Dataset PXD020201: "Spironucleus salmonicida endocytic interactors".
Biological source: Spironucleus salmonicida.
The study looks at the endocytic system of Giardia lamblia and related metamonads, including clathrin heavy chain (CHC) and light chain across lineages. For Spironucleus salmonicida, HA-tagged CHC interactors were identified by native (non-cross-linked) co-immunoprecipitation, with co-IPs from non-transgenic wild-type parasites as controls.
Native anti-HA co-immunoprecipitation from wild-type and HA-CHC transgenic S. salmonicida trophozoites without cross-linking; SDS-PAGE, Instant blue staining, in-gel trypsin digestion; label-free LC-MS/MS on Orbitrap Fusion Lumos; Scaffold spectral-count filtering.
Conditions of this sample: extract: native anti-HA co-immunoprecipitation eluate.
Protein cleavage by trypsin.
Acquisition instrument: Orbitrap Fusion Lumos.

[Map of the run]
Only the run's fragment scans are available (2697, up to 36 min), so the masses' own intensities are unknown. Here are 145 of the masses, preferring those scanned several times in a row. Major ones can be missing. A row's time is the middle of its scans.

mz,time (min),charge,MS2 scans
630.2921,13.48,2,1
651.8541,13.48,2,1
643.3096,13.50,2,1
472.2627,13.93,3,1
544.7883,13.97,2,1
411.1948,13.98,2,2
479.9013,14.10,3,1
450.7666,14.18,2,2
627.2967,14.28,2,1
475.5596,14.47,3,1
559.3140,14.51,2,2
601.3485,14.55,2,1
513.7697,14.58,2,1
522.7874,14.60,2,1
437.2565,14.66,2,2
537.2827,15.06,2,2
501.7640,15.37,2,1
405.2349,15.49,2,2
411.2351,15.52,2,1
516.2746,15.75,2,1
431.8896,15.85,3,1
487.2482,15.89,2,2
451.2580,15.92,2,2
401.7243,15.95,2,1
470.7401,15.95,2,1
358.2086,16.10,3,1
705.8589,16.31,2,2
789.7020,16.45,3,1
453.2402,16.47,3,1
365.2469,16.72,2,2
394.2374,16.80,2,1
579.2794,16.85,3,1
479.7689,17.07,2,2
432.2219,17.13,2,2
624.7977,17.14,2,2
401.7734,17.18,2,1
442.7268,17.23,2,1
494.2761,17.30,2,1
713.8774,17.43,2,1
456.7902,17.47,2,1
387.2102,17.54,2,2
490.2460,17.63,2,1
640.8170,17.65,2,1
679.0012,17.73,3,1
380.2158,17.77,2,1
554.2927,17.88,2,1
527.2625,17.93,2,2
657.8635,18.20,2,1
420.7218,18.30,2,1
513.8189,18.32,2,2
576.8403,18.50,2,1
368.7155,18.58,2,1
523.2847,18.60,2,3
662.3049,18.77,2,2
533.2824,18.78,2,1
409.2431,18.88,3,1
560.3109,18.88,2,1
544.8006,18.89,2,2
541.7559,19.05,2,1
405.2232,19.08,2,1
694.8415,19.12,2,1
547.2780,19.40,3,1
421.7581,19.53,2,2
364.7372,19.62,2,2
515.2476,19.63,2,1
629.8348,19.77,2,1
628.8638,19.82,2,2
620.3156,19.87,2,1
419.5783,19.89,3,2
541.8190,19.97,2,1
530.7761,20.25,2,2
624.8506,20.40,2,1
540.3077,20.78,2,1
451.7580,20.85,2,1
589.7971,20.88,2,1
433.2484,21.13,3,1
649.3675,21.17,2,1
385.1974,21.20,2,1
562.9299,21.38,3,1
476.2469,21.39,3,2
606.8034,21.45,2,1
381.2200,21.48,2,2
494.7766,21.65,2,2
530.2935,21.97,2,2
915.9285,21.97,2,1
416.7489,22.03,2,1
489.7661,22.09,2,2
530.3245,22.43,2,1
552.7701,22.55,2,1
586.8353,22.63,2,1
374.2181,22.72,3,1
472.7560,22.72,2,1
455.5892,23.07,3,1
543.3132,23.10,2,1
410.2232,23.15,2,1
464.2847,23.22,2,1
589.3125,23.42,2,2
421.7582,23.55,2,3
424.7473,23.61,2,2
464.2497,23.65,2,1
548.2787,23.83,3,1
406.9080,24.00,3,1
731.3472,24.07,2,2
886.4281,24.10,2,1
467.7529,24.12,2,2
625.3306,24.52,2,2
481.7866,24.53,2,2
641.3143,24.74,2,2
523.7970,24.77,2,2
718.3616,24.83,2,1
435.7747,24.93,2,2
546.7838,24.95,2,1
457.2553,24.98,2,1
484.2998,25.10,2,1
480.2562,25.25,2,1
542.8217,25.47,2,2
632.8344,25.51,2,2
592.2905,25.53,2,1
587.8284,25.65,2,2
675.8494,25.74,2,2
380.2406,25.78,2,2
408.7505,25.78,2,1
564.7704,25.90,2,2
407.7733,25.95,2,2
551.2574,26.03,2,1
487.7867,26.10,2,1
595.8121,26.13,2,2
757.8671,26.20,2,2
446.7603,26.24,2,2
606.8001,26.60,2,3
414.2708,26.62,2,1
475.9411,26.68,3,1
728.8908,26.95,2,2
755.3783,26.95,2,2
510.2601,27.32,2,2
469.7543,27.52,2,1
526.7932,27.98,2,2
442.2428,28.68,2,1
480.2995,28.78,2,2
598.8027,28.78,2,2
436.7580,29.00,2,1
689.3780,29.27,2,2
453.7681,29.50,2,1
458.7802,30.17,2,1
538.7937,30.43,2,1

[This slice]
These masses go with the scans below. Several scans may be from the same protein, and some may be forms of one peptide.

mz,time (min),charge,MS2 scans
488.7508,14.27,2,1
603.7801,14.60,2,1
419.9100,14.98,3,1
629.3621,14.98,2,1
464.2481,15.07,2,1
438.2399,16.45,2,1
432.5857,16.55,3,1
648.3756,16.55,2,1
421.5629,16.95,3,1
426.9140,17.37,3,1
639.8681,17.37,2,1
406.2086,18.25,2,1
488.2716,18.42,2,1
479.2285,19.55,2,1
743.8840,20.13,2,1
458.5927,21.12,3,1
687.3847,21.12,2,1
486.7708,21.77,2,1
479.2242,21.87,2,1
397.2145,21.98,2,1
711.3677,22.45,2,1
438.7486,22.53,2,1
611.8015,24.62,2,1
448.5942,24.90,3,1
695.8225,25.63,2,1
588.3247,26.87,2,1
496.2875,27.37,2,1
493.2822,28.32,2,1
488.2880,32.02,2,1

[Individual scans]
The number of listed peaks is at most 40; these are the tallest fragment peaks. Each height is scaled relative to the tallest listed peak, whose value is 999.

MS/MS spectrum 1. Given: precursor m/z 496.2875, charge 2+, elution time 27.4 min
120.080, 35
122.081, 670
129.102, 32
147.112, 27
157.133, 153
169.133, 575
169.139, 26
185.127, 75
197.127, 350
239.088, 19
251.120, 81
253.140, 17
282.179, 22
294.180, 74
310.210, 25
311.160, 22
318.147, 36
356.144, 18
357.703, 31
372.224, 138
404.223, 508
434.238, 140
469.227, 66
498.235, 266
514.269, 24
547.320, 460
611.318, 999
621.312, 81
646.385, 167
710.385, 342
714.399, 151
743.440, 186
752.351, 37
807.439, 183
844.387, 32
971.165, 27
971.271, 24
Match: LAPVLGM[+15.9949]FK
Probability: 99%
Peaks accounted for:
- imm F, 120.08
- y1-H2O+, 129.10
- y1+, 147.11
- a2+, 157.13
- int. PV-CO, 169.13
- b2+, 185.13
- int. PV, 197.13
- b3+, 282.18
- y2+, 294.18
- int. PVL, 310.21
- int. LGM[+15.9949], 318.15
- y7-CH4SO++, 372.22
- y7++, 404.22
- y4-CH4SO+, 434.24
- y4+, 498.24
- int. PVLGM[+15.9949], 514.27
- y5-CH4SO+, 547.32
- y5+, 611.32
- y6-CH4SO+, 646.39
- y6+, 710.39
- y7-CH4SO+, 743.44
- y7+, 807.44

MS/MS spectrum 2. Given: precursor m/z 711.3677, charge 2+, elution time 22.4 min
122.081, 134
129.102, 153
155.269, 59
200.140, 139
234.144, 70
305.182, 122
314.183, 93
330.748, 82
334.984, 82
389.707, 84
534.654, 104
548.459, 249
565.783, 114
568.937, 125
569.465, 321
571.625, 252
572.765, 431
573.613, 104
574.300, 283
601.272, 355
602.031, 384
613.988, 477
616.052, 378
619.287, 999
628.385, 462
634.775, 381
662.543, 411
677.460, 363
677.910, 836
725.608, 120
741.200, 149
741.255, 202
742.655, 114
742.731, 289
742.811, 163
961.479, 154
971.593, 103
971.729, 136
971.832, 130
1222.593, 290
Match: AKNFDEALEVASK
Probability: 90%
Peaks accounted for:
- y1-H2O+, 129.10
- b2+, 200.14
- y2+, 234.14
- y3+, 305.18
- b3+, 314.18
- y9+, 961.48
- y11+, 1222.59

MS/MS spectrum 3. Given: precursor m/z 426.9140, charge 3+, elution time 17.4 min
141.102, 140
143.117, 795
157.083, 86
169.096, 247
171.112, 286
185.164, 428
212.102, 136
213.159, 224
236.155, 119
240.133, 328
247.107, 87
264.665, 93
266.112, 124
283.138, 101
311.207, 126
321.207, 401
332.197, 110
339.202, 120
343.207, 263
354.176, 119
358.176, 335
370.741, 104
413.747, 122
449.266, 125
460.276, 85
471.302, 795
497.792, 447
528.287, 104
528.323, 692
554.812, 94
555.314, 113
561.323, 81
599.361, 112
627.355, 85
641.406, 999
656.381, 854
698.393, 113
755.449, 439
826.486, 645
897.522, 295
Match: GLNPAAVGQPARK
Probability: 99%
Peaks accounted for:
- int. PA-CO, 141.10
- a2+, 143.12
- int. PA, 169.10
- b2+, 171.11
- int. NP, 212.10
- y4++, 236.16
- int. PAA, 240.13
- int. NPA, 283.14
- y10+++, 332.20
- int. PAAV, 339.20
- int. NPAA, 354.18
- y8++, 413.75
- y9++, 449.27
- y4+, 471.30
- y10++, 497.79
- y11++, 554.81
- y11++ isotope, 555.31
- y5+, 599.36
- y6+, 656.38
- y7+, 755.45
- y8+, 826.49
- y9+, 897.52

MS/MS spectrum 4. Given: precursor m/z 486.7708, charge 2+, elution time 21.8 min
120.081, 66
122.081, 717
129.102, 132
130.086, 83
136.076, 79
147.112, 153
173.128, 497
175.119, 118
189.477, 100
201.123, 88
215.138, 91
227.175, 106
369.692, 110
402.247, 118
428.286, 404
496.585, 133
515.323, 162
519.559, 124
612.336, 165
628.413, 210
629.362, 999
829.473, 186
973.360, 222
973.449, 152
Match: [+42.0106]-TSINSPAIK
Probability: 99%
Peaks accounted for:
- y1-H2O+, 129.10
- y1-NH3+, 130.09
- y1+, 147.11
- int. SI-CO, 173.13
- int. SI, 201.12
- y4+, 428.29
- y5+, 515.32
- y6-NH3+, 612.34
- y6+, 629.36
- y8+, 829.47

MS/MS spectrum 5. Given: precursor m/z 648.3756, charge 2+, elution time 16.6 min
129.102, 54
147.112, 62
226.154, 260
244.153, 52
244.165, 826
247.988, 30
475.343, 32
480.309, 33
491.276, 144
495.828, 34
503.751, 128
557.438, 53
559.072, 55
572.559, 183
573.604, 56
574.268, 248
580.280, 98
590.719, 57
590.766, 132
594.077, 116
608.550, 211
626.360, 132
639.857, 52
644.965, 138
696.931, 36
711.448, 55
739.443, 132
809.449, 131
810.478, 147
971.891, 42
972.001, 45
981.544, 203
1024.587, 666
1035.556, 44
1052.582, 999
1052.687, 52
Match: IVRDAAIANGAPK
Probability: 99%
Peaks accounted for:
- y1-H2O+, 129.10
- y1+, 147.11
- y2-H2O+, 226.15
- y2+, 244.17
- b10++, 491.28
- b6+, 626.36
- prec-NH3++, 639.86
- a7+, 711.45
- b7+, 739.44
- b8+, 810.48
- b10+, 981.54
- a11+, 1024.59
- b11-NH3+, 1035.56
- b11+, 1052.58

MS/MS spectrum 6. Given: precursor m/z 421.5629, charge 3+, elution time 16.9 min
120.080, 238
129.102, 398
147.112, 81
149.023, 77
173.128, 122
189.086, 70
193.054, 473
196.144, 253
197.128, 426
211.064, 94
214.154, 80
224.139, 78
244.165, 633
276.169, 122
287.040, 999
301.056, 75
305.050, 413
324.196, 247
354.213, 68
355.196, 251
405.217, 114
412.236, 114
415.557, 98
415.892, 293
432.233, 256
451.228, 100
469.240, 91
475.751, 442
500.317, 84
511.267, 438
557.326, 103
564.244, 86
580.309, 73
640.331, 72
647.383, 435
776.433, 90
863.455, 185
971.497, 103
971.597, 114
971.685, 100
Match: QLASSEFKQPK
Probability: 99%
Peaks accounted for:
- imm F, 120.08
- y1-H2O+, 129.10
- y1+, 147.11
- a2+, 214.15
- b2-H2O+, 224.14
- y2+, 244.17
- int. FK, 276.17
- y5++, 324.20
- y3-H2O+, 354.21
- y3-NH3+, 355.20
- prec-H2O+++, 415.56
- y7++, 432.23
- b5-H2O+, 469.24
- y8++, 475.75
- y4+, 500.32
- y9++, 511.27
- y5+, 647.38
- y6+, 776.43
- y7+, 863.46

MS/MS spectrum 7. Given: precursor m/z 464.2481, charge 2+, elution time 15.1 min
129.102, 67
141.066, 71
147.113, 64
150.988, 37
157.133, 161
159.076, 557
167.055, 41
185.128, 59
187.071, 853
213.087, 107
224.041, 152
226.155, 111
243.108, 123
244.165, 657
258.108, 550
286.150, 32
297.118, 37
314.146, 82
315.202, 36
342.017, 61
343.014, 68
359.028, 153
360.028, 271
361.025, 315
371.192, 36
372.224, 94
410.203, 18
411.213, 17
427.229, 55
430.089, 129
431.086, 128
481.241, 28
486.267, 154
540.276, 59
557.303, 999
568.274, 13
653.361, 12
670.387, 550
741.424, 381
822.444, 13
Against scan 5, this peptide measures about 368.25 Da lighter. Recurring here: scan 5's y1+ and y2+. Shifted by that mass: scan 5's b6+ to 258.11 (b3+ here), b7+ to 371.19 (b4+ here).
Match: DAAIANGAPK
Probability: 99%
Peaks accounted for:
- y1-H2O+, 129.10
- y1+, 147.11
- int. AI-CO, 157.13
- a2+, 159.08
- int. AI, 185.13
- b2+, 187.07
- y2-H2O+, 226.16
- int. ANG, 243.11
- y2+, 244.17
- b3+, 258.11
- int. ANGA, 314.15
- y3+, 315.20
- b4+, 371.19
- y4+, 372.22
- y5+, 486.27
- y6-NH3+, 540.28
- y6+, 557.30
- y7-NH3+, 653.36
- y7+, 670.39
- y8+, 741.42

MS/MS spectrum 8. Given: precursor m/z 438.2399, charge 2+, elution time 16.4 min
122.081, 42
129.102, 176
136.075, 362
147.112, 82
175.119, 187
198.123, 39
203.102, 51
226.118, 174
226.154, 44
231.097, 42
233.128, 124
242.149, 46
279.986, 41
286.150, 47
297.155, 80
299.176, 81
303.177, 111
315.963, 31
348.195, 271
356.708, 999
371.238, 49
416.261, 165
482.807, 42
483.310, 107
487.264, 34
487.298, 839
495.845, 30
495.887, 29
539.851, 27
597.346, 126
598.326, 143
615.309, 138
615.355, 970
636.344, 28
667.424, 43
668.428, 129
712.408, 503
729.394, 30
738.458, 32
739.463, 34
Match: YPQAIQR
Probability: 99%
Peaks accounted for:
- imm Y, 136.08
- y1+, 175.12
- int. PQ-CO, 198.12
- int. PQ, 226.12
- a2+, 233.13
- int. IQ, 242.15
- y2-NH3+, 286.15
- int. PQA, 297.16
- y2+, 303.18
- y6-NH3++, 348.20
- y6++, 356.71
- y3+, 416.26
- y4+, 487.30
- y5-NH3+, 598.33
- y5+, 615.36
- y6+, 712.41

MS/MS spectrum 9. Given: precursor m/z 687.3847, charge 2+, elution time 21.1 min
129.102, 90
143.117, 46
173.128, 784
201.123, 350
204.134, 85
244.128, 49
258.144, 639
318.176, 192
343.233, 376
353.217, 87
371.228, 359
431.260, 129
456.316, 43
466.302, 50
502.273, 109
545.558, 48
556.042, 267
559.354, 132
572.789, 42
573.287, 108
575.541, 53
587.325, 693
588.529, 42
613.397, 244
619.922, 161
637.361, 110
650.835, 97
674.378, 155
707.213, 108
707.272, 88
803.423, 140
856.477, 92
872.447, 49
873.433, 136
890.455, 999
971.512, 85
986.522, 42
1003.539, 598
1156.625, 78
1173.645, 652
Match: TVGLISEDKINGK
Probability: 99%
Peaks accounted for:
- y1-H2O+, 129.10
- a2+, 173.13
- b2+, 201.12
- y2+, 204.13
- int. DK, 244.13
- b3+, 258.14
- y3+, 318.18
- a4+, 343.23
- b4-H2O+, 353.22
- b4+, 371.23
- y4+, 431.26
- b5-H2O+, 466.30
- y9++, 502.27
- y5+, 559.35
- y11++, 587.33
- y6+, 674.38
- y7+, 803.42
- y8-H2O+, 872.45
- y8-NH3+, 873.43
- y8+, 890.46
- y9+, 1003.54
- y11-NH3+, 1156.63
- y11+, 1173.65

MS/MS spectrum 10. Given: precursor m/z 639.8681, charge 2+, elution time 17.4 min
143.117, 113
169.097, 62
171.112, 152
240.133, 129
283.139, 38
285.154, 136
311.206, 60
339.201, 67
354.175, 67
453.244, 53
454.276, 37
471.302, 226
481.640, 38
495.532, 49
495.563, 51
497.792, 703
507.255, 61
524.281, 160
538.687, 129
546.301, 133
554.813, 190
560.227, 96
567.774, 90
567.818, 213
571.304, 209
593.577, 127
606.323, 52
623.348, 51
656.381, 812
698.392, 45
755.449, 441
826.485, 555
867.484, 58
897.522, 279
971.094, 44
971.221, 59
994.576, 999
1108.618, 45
The same neutral mass as scan 3, at another charge and at about the same time. Shared peaks include scan 3's b2+, y4+, y6+, y7+, y8+, y9+, y10++ and y11++.
Match: GLNPAAVGQPARK
Probability: 99%
Peaks accounted for:
- a2+, 143.12
- int. PA, 169.10
- b2+, 171.11
- int. PAA, 240.13
- int. NPA, 283.14
- b3+, 285.15
- int. PAAV, 339.20
- int. NPAA, 354.18
- b5+, 453.24
- y4-NH3+, 454.28
- y4+, 471.30
- y10++, 497.79
- b6-NH3+, 507.26
- b6+, 524.28
- y11-NH3++, 546.30
- y11++, 554.81
- b7-NH3+, 606.32
- b7+, 623.35
- y6+, 656.38
- y7+, 755.45
- y8+, 826.49
- y9+, 897.52
- y10+, 994.58
- y11+, 1108.62

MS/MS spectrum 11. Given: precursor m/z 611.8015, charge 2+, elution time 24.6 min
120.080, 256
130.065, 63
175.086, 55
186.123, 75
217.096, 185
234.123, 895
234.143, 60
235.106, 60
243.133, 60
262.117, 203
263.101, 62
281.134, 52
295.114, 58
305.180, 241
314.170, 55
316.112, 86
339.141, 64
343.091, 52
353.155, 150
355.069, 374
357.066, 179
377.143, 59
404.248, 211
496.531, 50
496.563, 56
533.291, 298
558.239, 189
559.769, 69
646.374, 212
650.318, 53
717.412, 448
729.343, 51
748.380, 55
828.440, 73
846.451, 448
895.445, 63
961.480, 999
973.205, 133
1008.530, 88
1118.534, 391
Against scan 2, the neutral mass is about 199.13 Da lighter. Shared peaks include scan 2's y2+, y3+ and y9+.
Match: NFDEALEVASK
Probability: 99%
Peaks accounted for:
- imm F, 120.08
- a2+, 234.12
- y2+, 234.14
- int. FD-CO, 235.11
- int. LE, 243.13
- b2+, 262.12
- int. FD, 263.10
- y3+, 305.18
- int. EAL, 314.17
- int. DEA, 316.11
- b3+, 377.14
- y4+, 404.25
- y5+, 533.29
- y6+, 646.37
- y7+, 717.41
- y8-H2O+, 828.44
- y8+, 846.45
- y9+, 961.48

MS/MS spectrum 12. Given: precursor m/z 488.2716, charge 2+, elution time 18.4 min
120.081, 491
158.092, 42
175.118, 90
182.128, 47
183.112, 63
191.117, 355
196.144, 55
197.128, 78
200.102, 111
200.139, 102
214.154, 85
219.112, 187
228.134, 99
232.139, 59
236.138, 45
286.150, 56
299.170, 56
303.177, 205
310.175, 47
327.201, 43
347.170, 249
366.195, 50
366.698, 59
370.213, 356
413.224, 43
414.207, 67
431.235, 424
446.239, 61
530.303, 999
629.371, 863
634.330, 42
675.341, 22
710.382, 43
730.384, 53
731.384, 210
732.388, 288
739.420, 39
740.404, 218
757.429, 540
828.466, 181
Match: FAQVVQAGR
Probability: 99%
Peaks accounted for:
- imm F, 120.08
- y1-NH3+, 158.09
- y1+, 175.12
- a2+, 191.12
- int. AQ, 200.10
- int. QV-CO, 200.14
- b2+, 219.11
- int. QV, 228.13
- y2+, 232.14
- y3-NH3+, 286.15
- int. AQV, 299.17
- y3+, 303.18
- int. QVV, 327.20
- b3+, 347.17
- y4-H2O+, 413.22
- y4-NH3+, 414.21
- y4+, 431.24
- b4+, 446.24
- y5+, 530.30
- y6+, 629.37
- y7-NH3+, 740.40
- y7+, 757.43
- y8+, 828.47

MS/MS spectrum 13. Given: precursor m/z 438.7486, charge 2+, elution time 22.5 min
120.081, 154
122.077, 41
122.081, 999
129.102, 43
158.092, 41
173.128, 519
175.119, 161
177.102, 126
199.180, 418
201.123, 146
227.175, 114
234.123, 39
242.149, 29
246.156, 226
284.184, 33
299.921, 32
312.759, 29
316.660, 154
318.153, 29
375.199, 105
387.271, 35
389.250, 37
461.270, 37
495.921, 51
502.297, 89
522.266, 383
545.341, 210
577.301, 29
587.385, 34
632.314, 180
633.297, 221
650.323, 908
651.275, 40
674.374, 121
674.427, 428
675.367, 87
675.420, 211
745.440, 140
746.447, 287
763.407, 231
Match: IIQFEAR
Probability: 99%
Peaks accounted for:
- imm F, 120.08
- y1-NH3+, 158.09
- y1+, 175.12
- a2+, 199.18
- b2+, 227.18
- int. IQ, 242.15
- y2+, 246.16
- y5-H2O++, 316.66
- y3+, 375.20
- b4+, 502.30
- y4+, 522.27
- y5-H2O+, 632.31
- y5-NH3+, 633.30
- y5+, 650.32
- y6+, 763.41

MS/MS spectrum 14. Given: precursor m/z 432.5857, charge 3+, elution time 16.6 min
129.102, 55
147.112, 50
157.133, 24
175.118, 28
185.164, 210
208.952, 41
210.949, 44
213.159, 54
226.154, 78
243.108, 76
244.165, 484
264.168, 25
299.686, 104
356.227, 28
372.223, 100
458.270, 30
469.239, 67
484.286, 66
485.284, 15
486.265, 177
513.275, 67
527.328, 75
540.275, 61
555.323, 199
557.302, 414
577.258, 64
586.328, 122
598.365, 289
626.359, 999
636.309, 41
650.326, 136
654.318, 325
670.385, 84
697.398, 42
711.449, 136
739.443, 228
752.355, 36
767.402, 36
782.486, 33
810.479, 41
The same neutral mass as scan 5, at another charge and at about the same time. Recurring here: scan 5's b6+, b7+, b8+, y1+ and y2+.
Match: IVRDAAIANGAPK
Probability: 99%
Peaks accounted for:
- y1-H2O+, 129.10
- y1+, 147.11
- a2+, 185.16
- b2+, 213.16
- y2-H2O+, 226.15
- int. ANG, 243.11
- y2+, 244.17
- y4+, 372.22
- y5-NH3+, 469.24
- b4+, 484.29
- y5+, 486.27
- a5+, 527.33
- y6-NH3+, 540.28
- b5+, 555.32
- y6+, 557.30
- a6+, 598.37
- b6+, 626.36
- y7+, 670.39
- a7+, 711.45
- b7+, 739.44
- a8+, 782.49
- b8+, 810.48

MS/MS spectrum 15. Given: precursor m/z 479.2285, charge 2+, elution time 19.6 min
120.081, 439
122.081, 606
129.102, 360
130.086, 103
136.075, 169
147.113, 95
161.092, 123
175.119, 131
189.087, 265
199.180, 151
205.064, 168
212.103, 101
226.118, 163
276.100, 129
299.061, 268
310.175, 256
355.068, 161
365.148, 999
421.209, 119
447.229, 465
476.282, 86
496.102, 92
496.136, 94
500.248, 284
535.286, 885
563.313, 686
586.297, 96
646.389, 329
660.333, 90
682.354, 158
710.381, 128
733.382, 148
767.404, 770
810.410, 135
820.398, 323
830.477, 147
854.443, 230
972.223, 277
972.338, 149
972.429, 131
Match: M[+15.9949]GAFPQYK
Probability: 99%
Peaks accounted for:
- imm F, 120.08
- y1-H2O+, 129.10
- y1-NH3+, 130.09
- imm Y, 136.08
- y1+, 147.11
- b2+, 205.06
- b3-CH4SO+, 212.10
- b3+, 276.10
- y2+, 310.18
- y3-NH3+, 421.21
- prec-CH4SO++, 447.23
- y4+, 535.29
- y5+, 682.35
- y7+, 810.41
Probably co-isolated: TSGFSSITR, charge 2, m/z 478.25; its peaks: y1+ 175.12, b2+ 189.09, y4+ 476.28, y5+ 563.31, y6+ 710.38, y7+ 767.40

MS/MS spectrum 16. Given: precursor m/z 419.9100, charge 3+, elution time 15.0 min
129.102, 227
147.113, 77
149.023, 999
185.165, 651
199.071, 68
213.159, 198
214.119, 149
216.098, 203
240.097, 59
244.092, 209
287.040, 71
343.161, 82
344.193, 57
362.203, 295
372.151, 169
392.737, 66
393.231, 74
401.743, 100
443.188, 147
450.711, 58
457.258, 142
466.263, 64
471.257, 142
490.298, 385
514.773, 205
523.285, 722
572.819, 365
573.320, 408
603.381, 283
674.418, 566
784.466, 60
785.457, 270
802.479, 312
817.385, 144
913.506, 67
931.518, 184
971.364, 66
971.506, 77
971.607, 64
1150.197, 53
Match: IVNEQAIKNTK
Probability: 99%
Peaks accounted for:
- y1-H2O+, 129.10
- y1+, 147.11
- a2+, 185.17
- b2+, 213.16
- int. VN, 214.12
- int. NT, 216.10
- int. NE, 244.09
- int. VNE, 343.16
- y3-H2O+, 344.19
- y3+, 362.20
- int. NEQ, 372.15
- y7-H2O++, 392.74
- y7-NH3++, 393.23
- y7++, 401.74
- int. NEQA, 443.19
- y8-H2O++, 457.26
- y8++, 466.26
- y4+, 490.30
- y9-NH3++, 514.77
- y9++, 523.29
- y10++, 572.82
- y10++ isotope, 573.32
- y5+, 603.38
- y6+, 674.42
- y7-H2O+, 784.47
- y7-NH3+, 785.46
- y7+, 802.48
- y8-H2O+, 913.51
- y8+, 931.52

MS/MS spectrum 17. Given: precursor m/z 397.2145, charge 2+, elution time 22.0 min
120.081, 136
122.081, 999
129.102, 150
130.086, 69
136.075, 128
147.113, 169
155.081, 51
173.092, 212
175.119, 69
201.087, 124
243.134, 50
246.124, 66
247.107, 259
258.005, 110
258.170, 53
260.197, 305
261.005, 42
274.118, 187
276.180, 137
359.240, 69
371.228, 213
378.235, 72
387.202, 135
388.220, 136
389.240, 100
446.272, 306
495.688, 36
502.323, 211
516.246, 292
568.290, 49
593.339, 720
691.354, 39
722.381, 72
Match: AEFSLAR
Probability: 95%
Peaks accounted for:
- imm F, 120.08
- a2+, 173.09
- y1+, 175.12
- b2+, 201.09
- y3+, 359.24
- y4+, 446.27
- y5+, 593.34
- y6+, 722.38

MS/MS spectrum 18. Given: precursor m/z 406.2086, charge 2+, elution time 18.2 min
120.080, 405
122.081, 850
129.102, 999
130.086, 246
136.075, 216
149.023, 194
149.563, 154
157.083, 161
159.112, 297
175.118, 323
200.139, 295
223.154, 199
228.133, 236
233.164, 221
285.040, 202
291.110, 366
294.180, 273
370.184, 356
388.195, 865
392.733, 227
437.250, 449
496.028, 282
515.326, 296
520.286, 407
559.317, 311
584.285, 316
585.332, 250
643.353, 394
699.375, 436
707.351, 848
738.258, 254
Match: no confident match

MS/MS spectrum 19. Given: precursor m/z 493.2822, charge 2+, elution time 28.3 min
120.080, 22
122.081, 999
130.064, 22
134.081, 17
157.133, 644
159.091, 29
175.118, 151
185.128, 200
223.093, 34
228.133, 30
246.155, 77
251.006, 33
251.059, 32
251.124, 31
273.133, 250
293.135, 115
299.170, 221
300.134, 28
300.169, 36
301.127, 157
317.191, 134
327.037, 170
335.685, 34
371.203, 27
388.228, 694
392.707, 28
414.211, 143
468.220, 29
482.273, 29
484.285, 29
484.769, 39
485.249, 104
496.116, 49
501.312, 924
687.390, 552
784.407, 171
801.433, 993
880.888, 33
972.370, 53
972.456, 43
Match: AINWLAAAR
Probability: 99%
Peaks accounted for:
- a2+, 157.13
- imm W, 159.09
- y1+, 175.12
- b2+, 185.13
- int. IN, 228.13
- y2+, 246.16
- int. NW-CO, 273.13
- b3+, 299.17
- y3-NH3+, 300.17
- int. NW, 301.13
- y3+, 317.19
- y6-NH3++, 335.69
- y4-NH3+, 371.20
- y4+, 388.23
- y7-NH3++, 392.71
- int. INW, 414.21
- b4-NH3+, 468.22
- y5-NH3+, 484.29
- prec-NH3++, 484.77
- b4+, 485.25
- y5+, 501.31
- y6+, 687.39
- y7-NH3+, 784.41
- y7+, 801.43

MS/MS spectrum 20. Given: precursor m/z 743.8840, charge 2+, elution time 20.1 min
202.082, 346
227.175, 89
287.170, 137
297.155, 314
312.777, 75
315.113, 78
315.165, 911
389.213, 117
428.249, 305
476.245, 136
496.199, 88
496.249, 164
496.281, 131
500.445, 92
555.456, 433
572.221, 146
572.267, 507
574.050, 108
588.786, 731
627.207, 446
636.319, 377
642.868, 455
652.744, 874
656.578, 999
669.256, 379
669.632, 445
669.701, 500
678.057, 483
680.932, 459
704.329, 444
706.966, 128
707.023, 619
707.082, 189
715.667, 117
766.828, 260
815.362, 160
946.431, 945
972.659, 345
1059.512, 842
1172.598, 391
Match: NSLLLNQNNSNQK
Probability: 99%
Peaks accounted for:
- b2+, 202.08
- a3+, 287.17
- b3-H2O+, 297.16
- b3+, 315.17
- y3+, 389.21
- b4+, 428.25
- y4+, 476.25
- y6+, 704.33
- y7-NH3+, 815.36
- y8+, 946.43
- y9+, 1059.51
- y10+, 1172.60

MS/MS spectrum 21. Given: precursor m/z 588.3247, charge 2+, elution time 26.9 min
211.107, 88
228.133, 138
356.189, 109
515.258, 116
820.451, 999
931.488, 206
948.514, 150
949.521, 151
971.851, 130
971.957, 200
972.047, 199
Match: INQGFDLLQK
Probability: 60%
Peaks accounted for:
- b2-NH3+, 211.11
- b2+, 228.13
- b3+, 356.19
- y7+, 820.45
- y8-NH3+, 931.49
- y8+, 948.51
- y8+ isotope, 949.52

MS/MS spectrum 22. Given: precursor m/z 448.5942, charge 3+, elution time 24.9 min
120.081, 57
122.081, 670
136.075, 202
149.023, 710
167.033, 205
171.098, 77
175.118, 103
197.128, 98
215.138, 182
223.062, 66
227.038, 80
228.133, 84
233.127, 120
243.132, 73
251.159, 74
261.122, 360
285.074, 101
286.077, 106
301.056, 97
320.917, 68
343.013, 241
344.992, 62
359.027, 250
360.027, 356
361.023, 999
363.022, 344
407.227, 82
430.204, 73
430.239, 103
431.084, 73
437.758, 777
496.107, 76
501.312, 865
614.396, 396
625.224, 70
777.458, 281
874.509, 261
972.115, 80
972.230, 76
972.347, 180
Match: ELLNPYLPTKR
Probability: 99%
Peaks accounted for:
- imm Y, 136.08
- y1+, 175.12
- a2+, 215.14
- b2+, 243.13
- y4++, 251.16
- y7++, 437.76
- y4+, 501.31
- y5+, 614.40
- y6+, 777.46
- y7+, 874.51

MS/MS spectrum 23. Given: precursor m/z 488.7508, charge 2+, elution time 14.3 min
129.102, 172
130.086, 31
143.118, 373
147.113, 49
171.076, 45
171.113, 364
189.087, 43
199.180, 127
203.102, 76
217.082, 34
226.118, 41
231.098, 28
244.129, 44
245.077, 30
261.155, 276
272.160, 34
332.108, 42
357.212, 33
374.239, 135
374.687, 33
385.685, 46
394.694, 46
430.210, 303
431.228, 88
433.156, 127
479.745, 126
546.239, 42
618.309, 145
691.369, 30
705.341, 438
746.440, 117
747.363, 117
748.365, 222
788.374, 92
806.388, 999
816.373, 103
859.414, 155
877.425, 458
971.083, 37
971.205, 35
Match: VATSEDLNK
Probability: 99%
Peaks accounted for:
- y1-H2O+, 129.10
- y1-NH3+, 130.09
- a2+, 143.12
- y1+, 147.11
- int. TS-H2O, 171.08
- b2+, 171.11
- int. TS, 189.09
- int. SE, 217.08
- y2-NH3+, 244.13
- int. ED, 245.08
- y2+, 261.16
- b3+, 272.16
- int. SED, 332.11
- y3-NH3+, 357.21
- y3+, 374.24
- y7-H2O++, 394.69
- y8-H2O++, 430.21
- int. TSED, 433.16
- prec-H2O++, 479.75
- y5+, 618.31
- y6+, 705.34
- y7-H2O+, 788.37
- y7+, 806.39
- y8-H2O+, 859.41
- y8+, 877.43

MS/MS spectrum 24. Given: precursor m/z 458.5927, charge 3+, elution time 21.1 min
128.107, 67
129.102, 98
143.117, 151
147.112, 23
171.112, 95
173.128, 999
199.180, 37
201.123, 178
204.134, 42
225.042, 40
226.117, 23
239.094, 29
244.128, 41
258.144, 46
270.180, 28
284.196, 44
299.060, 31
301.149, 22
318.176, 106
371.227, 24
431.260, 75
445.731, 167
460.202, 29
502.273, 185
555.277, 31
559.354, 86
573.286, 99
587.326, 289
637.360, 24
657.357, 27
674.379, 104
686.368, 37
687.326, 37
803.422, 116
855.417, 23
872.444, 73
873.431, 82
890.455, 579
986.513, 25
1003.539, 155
Same neutral mass as scan 9, at another charge and at about the same time. The peaks in common include scan 9's y4+, y5+, y6+, y7+, y8+, y9+, y9++ and y11++.
Match: TVGLISEDKINGK
Probability: 99%
Peaks accounted for:
- y1-H2O+, 129.10
- int. GL-CO, 143.12
- y1+, 147.11
- int. GL, 171.11
- a2+, 173.13
- b2+, 201.12
- y2+, 204.13
- int. DK, 244.13
- b3+, 258.14
- int. VGL, 270.18
- int. GLI, 284.20
- y3-NH3+, 301.15
- y3+, 318.18
- b4+, 371.23
- y4+, 431.26
- y8++, 445.73
- int. SEDK, 460.20
- y9++, 502.27
- y5+, 559.35
- y11++, 587.33
- y6-NH3+, 657.36
- y6+, 674.38
- y7+, 803.42
- y8-H2O+, 872.44
- y8-NH3+, 873.43
- y8+, 890.46
- y9-NH3+, 986.51
- y9+, 1003.54

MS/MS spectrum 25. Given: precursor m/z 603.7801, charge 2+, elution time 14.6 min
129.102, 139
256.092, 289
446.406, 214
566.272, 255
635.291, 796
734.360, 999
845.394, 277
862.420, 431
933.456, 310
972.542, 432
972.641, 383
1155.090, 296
Match: GTDAQVNSQMR
Probability: 90%
Peaks accounted for:
- b3-H2O+, 256.09
- y10-H2O++, 566.27
- y5+, 635.29
- y6+, 734.36
- y7-NH3+, 845.39
- y7+, 862.42
- y8+, 933.46

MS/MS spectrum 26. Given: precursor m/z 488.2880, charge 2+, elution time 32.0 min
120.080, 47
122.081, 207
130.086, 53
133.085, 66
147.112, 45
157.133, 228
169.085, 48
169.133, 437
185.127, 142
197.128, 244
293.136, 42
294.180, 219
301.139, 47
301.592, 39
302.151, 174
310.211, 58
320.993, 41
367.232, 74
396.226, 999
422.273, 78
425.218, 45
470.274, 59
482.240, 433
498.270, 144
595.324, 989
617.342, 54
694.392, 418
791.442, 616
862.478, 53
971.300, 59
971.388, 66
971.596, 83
Compared with scan 1, this peptide measures about 16.00 Da lighter. Recurring here: scan 1's b2+, y1+ and y2+. Moved by the same mass, divided by the ion's charge: that scan's y4+ to 482.24, y5+ to 595.32, y6+ to 694.39, y7+ to 791.44, y7++ to 396.23.
Match: LAPVLGMFK
Probability: 99%
Peaks accounted for:
- imm F, 120.08
- y1-NH3+, 130.09
- y1+, 147.11
- a2+, 157.13
- int. PV-CO, 169.13
- b2+, 185.13
- int. PV, 197.13
- y2+, 294.18
- int. LGM, 302.15
- int. PVL, 310.21
- int. PVLG, 367.23
- y7++, 396.23
- y3+, 425.22
- y4+, 482.24
- int. PVLGM, 498.27
- y5+, 595.32
- y6+, 694.39
- y7+, 791.44
- y8+, 862.48

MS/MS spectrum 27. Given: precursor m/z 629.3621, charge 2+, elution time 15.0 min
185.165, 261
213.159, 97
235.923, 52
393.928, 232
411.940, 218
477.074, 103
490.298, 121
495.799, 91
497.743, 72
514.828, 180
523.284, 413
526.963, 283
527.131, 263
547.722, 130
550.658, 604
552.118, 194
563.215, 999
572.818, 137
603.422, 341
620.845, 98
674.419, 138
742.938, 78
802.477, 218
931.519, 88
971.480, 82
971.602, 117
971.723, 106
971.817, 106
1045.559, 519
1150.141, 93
The same neutral mass as scan 16, in a different charge state and at about the same time. The peaks in common include that scan's b2+, y4+, y6+, y7+, y8+, y9++ and y10++.
Match: IVNEQAIKNTK
Probability: 99%
Peaks accounted for:
- a2+, 185.17
- b2+, 213.16
- y4+, 490.30
- y9++, 523.28
- y10++, 572.82
- prec-NH3++, 620.85
- y6+, 674.42
- y7+, 802.48
- y8+, 931.52
- y9+, 1045.56

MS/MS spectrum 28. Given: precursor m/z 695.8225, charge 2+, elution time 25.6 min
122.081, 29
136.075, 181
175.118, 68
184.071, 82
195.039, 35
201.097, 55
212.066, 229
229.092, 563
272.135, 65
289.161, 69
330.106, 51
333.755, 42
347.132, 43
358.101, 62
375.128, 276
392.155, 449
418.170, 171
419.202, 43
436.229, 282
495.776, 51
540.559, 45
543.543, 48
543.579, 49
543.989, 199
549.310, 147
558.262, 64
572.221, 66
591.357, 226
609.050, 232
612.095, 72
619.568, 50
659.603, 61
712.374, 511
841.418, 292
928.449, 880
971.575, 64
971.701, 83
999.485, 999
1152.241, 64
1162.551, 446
Match: NNYASEYIFNR
Probability: 99%
Peaks accounted for:
- imm Y, 136.08
- y1+, 175.12
- a2+, 201.10
- b2-NH3+, 212.07
- b2+, 229.09
- y2-NH3+, 272.14
- y2+, 289.16
- b3-NH3+, 375.13
- b3+, 392.16
- y3-NH3+, 419.20
- y3+, 436.23
- y4+, 549.31
- y5+, 712.37
- y6+, 841.42
- y7+, 928.45
- y8+, 999.49
- y9+, 1162.55

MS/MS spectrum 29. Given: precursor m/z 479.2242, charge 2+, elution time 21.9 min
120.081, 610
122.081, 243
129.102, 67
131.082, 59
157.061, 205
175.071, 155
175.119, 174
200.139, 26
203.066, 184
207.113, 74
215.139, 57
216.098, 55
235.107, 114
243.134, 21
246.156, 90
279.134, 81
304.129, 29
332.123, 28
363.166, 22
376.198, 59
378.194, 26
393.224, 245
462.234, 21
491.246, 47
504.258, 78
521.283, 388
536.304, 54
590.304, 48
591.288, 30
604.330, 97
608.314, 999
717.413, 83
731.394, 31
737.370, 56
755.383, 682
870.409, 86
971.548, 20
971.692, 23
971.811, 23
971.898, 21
Match: SDFSQFAR
Probability: 99%
Peaks accounted for:
- imm F, 120.08
- a2+, 175.07
- y1+, 175.12
- b2+, 203.07
- int. FS-CO, 207.11
- int. SQ, 216.10
- int. FS, 235.11
- y2+, 246.16
- b3-H2O+, 332.12
- int. FSQ, 363.17
- y3-NH3+, 376.20
- y6++, 378.19
- y3+, 393.22
- y4-NH3+, 504.26
- y4+, 521.28
- y5-H2O+, 590.30
- y5-NH3+, 591.29
- y5+, 608.31
- y6-H2O+, 737.37
- y6+, 755.38
- y7+, 870.41

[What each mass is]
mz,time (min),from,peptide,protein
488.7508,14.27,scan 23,VATSEDLNK,Aldehyde-alcohol dehydrogenase (K7R8N2)
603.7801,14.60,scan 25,GTDAQVNSQMR,Uncharacterized protein (V6LI05)
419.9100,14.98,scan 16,IVNEQAIKNTK,Uncharacterized protein (V6M3A8)
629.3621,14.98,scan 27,IVNEQAIKNTK,Uncharacterized protein (V6M3A8)
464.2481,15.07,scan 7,DAAIANGAPK,Aldehyde-alcohol dehydrogenase (K7R8N2)
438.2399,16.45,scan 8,YPQAIQR,Aldehyde-alcohol dehydrogenase (K7R8N2)
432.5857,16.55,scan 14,IVRDAAIANGAPK,Aldehyde-alcohol dehydrogenase (K7R8N2)
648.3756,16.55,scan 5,IVRDAAIANGAPK,Aldehyde-alcohol dehydrogenase (K7R8N2)
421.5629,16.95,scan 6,QLASSEFKQPK,Transmembrane protein (S5ULZ2)
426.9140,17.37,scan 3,GLNPAAVGQPARK,Aldehyde-alcohol dehydrogenase (K7R8N2)
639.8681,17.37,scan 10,GLNPAAVGQPARK,Aldehyde-alcohol dehydrogenase (K7R8N2)
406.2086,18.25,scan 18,not assigned,-
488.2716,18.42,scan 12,FAQVVQAGR,Aldehyde-alcohol dehydrogenase (K7R8N2)
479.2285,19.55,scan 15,M[+15.9949]GAFPQYK,Aldehyde-alcohol dehydrogenase (K7R8N2)
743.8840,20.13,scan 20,NSLLLNQNNSNQK,Transmembrane protein (S5ULZ2)
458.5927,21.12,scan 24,TVGLISEDKINGK,Aldehyde-alcohol dehydrogenase (K7R8N2)
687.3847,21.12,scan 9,TVGLISEDKINGK,Aldehyde-alcohol dehydrogenase (K7R8N2)
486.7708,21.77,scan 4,[+42.0106]-TSINSPAIK,Transmembrane protein (S5ULZ2)
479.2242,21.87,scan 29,SDFSQFAR,Uncharacterized protein (V6LI05)
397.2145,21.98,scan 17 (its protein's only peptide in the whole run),AEFSLAR,Uncharacterized protein (V6LMF8) (rests on one peptide)
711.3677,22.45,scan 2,AKNFDEALEVASK,Aldehyde-alcohol dehydrogenase (K7R8N2)
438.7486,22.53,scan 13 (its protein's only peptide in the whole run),IIQFEAR,Uncharacterized protein (V6LDC2) (rests on one peptide)
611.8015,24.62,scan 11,NFDEALEVASK,Aldehyde-alcohol dehydrogenase (K7R8N2)
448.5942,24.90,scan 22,ELLNPYLPTKR,Uncharacterized protein (V6M3A8)
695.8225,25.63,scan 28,NNYASEYIFNR,Aldehyde-alcohol dehydrogenase (K7R8N2)
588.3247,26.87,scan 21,INQGFDLLQK (uncertain),"Uncharacterized protein (V6M3A8), if the peptide is right"
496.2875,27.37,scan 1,LAPVLGM[+15.9949]FK,Aldehyde-alcohol dehydrogenase (K7R8N2)
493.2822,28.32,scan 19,AINWLAAAR,Uncharacterized protein (V6LI05)
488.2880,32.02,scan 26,LAPVLGMFK,Aldehyde-alcohol dehydrogenase (K7R8N2)

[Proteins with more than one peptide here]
- Scans 1, 2, 3, 5, 7, 8, 9, 10, 11, 12, 14, 15, 23, 24, 26 and 28: 12 peptides of Aldehyde-alcohol dehydrogenase (SS50377_16326, K7R8N2). These scans cover residues 8-16, 74-84, 90-102, 157-169, 302-314, 352-373, 399-407 and 774-788 of its 882 residues.
- Scans 4, 6 and 20: 3 peptides of Transmembrane protein (SS50377_10316, S5ULZ2). These scans cover residues 37-45, 588-598 and 1056-1068 of its 1116 residues.
- Scans 16, 22 and 27: 2 peptides of Uncharacterized protein (SS50377_12158, V6M3A8). These scans cover residues 168-178 and 493-503 of its 779 residues. Scan 21 may belong here too.
- Scans 19, 25 and 29: 3 peptides of Uncharacterized protein (SS50377_16001, V6LI05). These scans cover residues 346-353, 796-806 and 1002-1010 of its 1053 residues.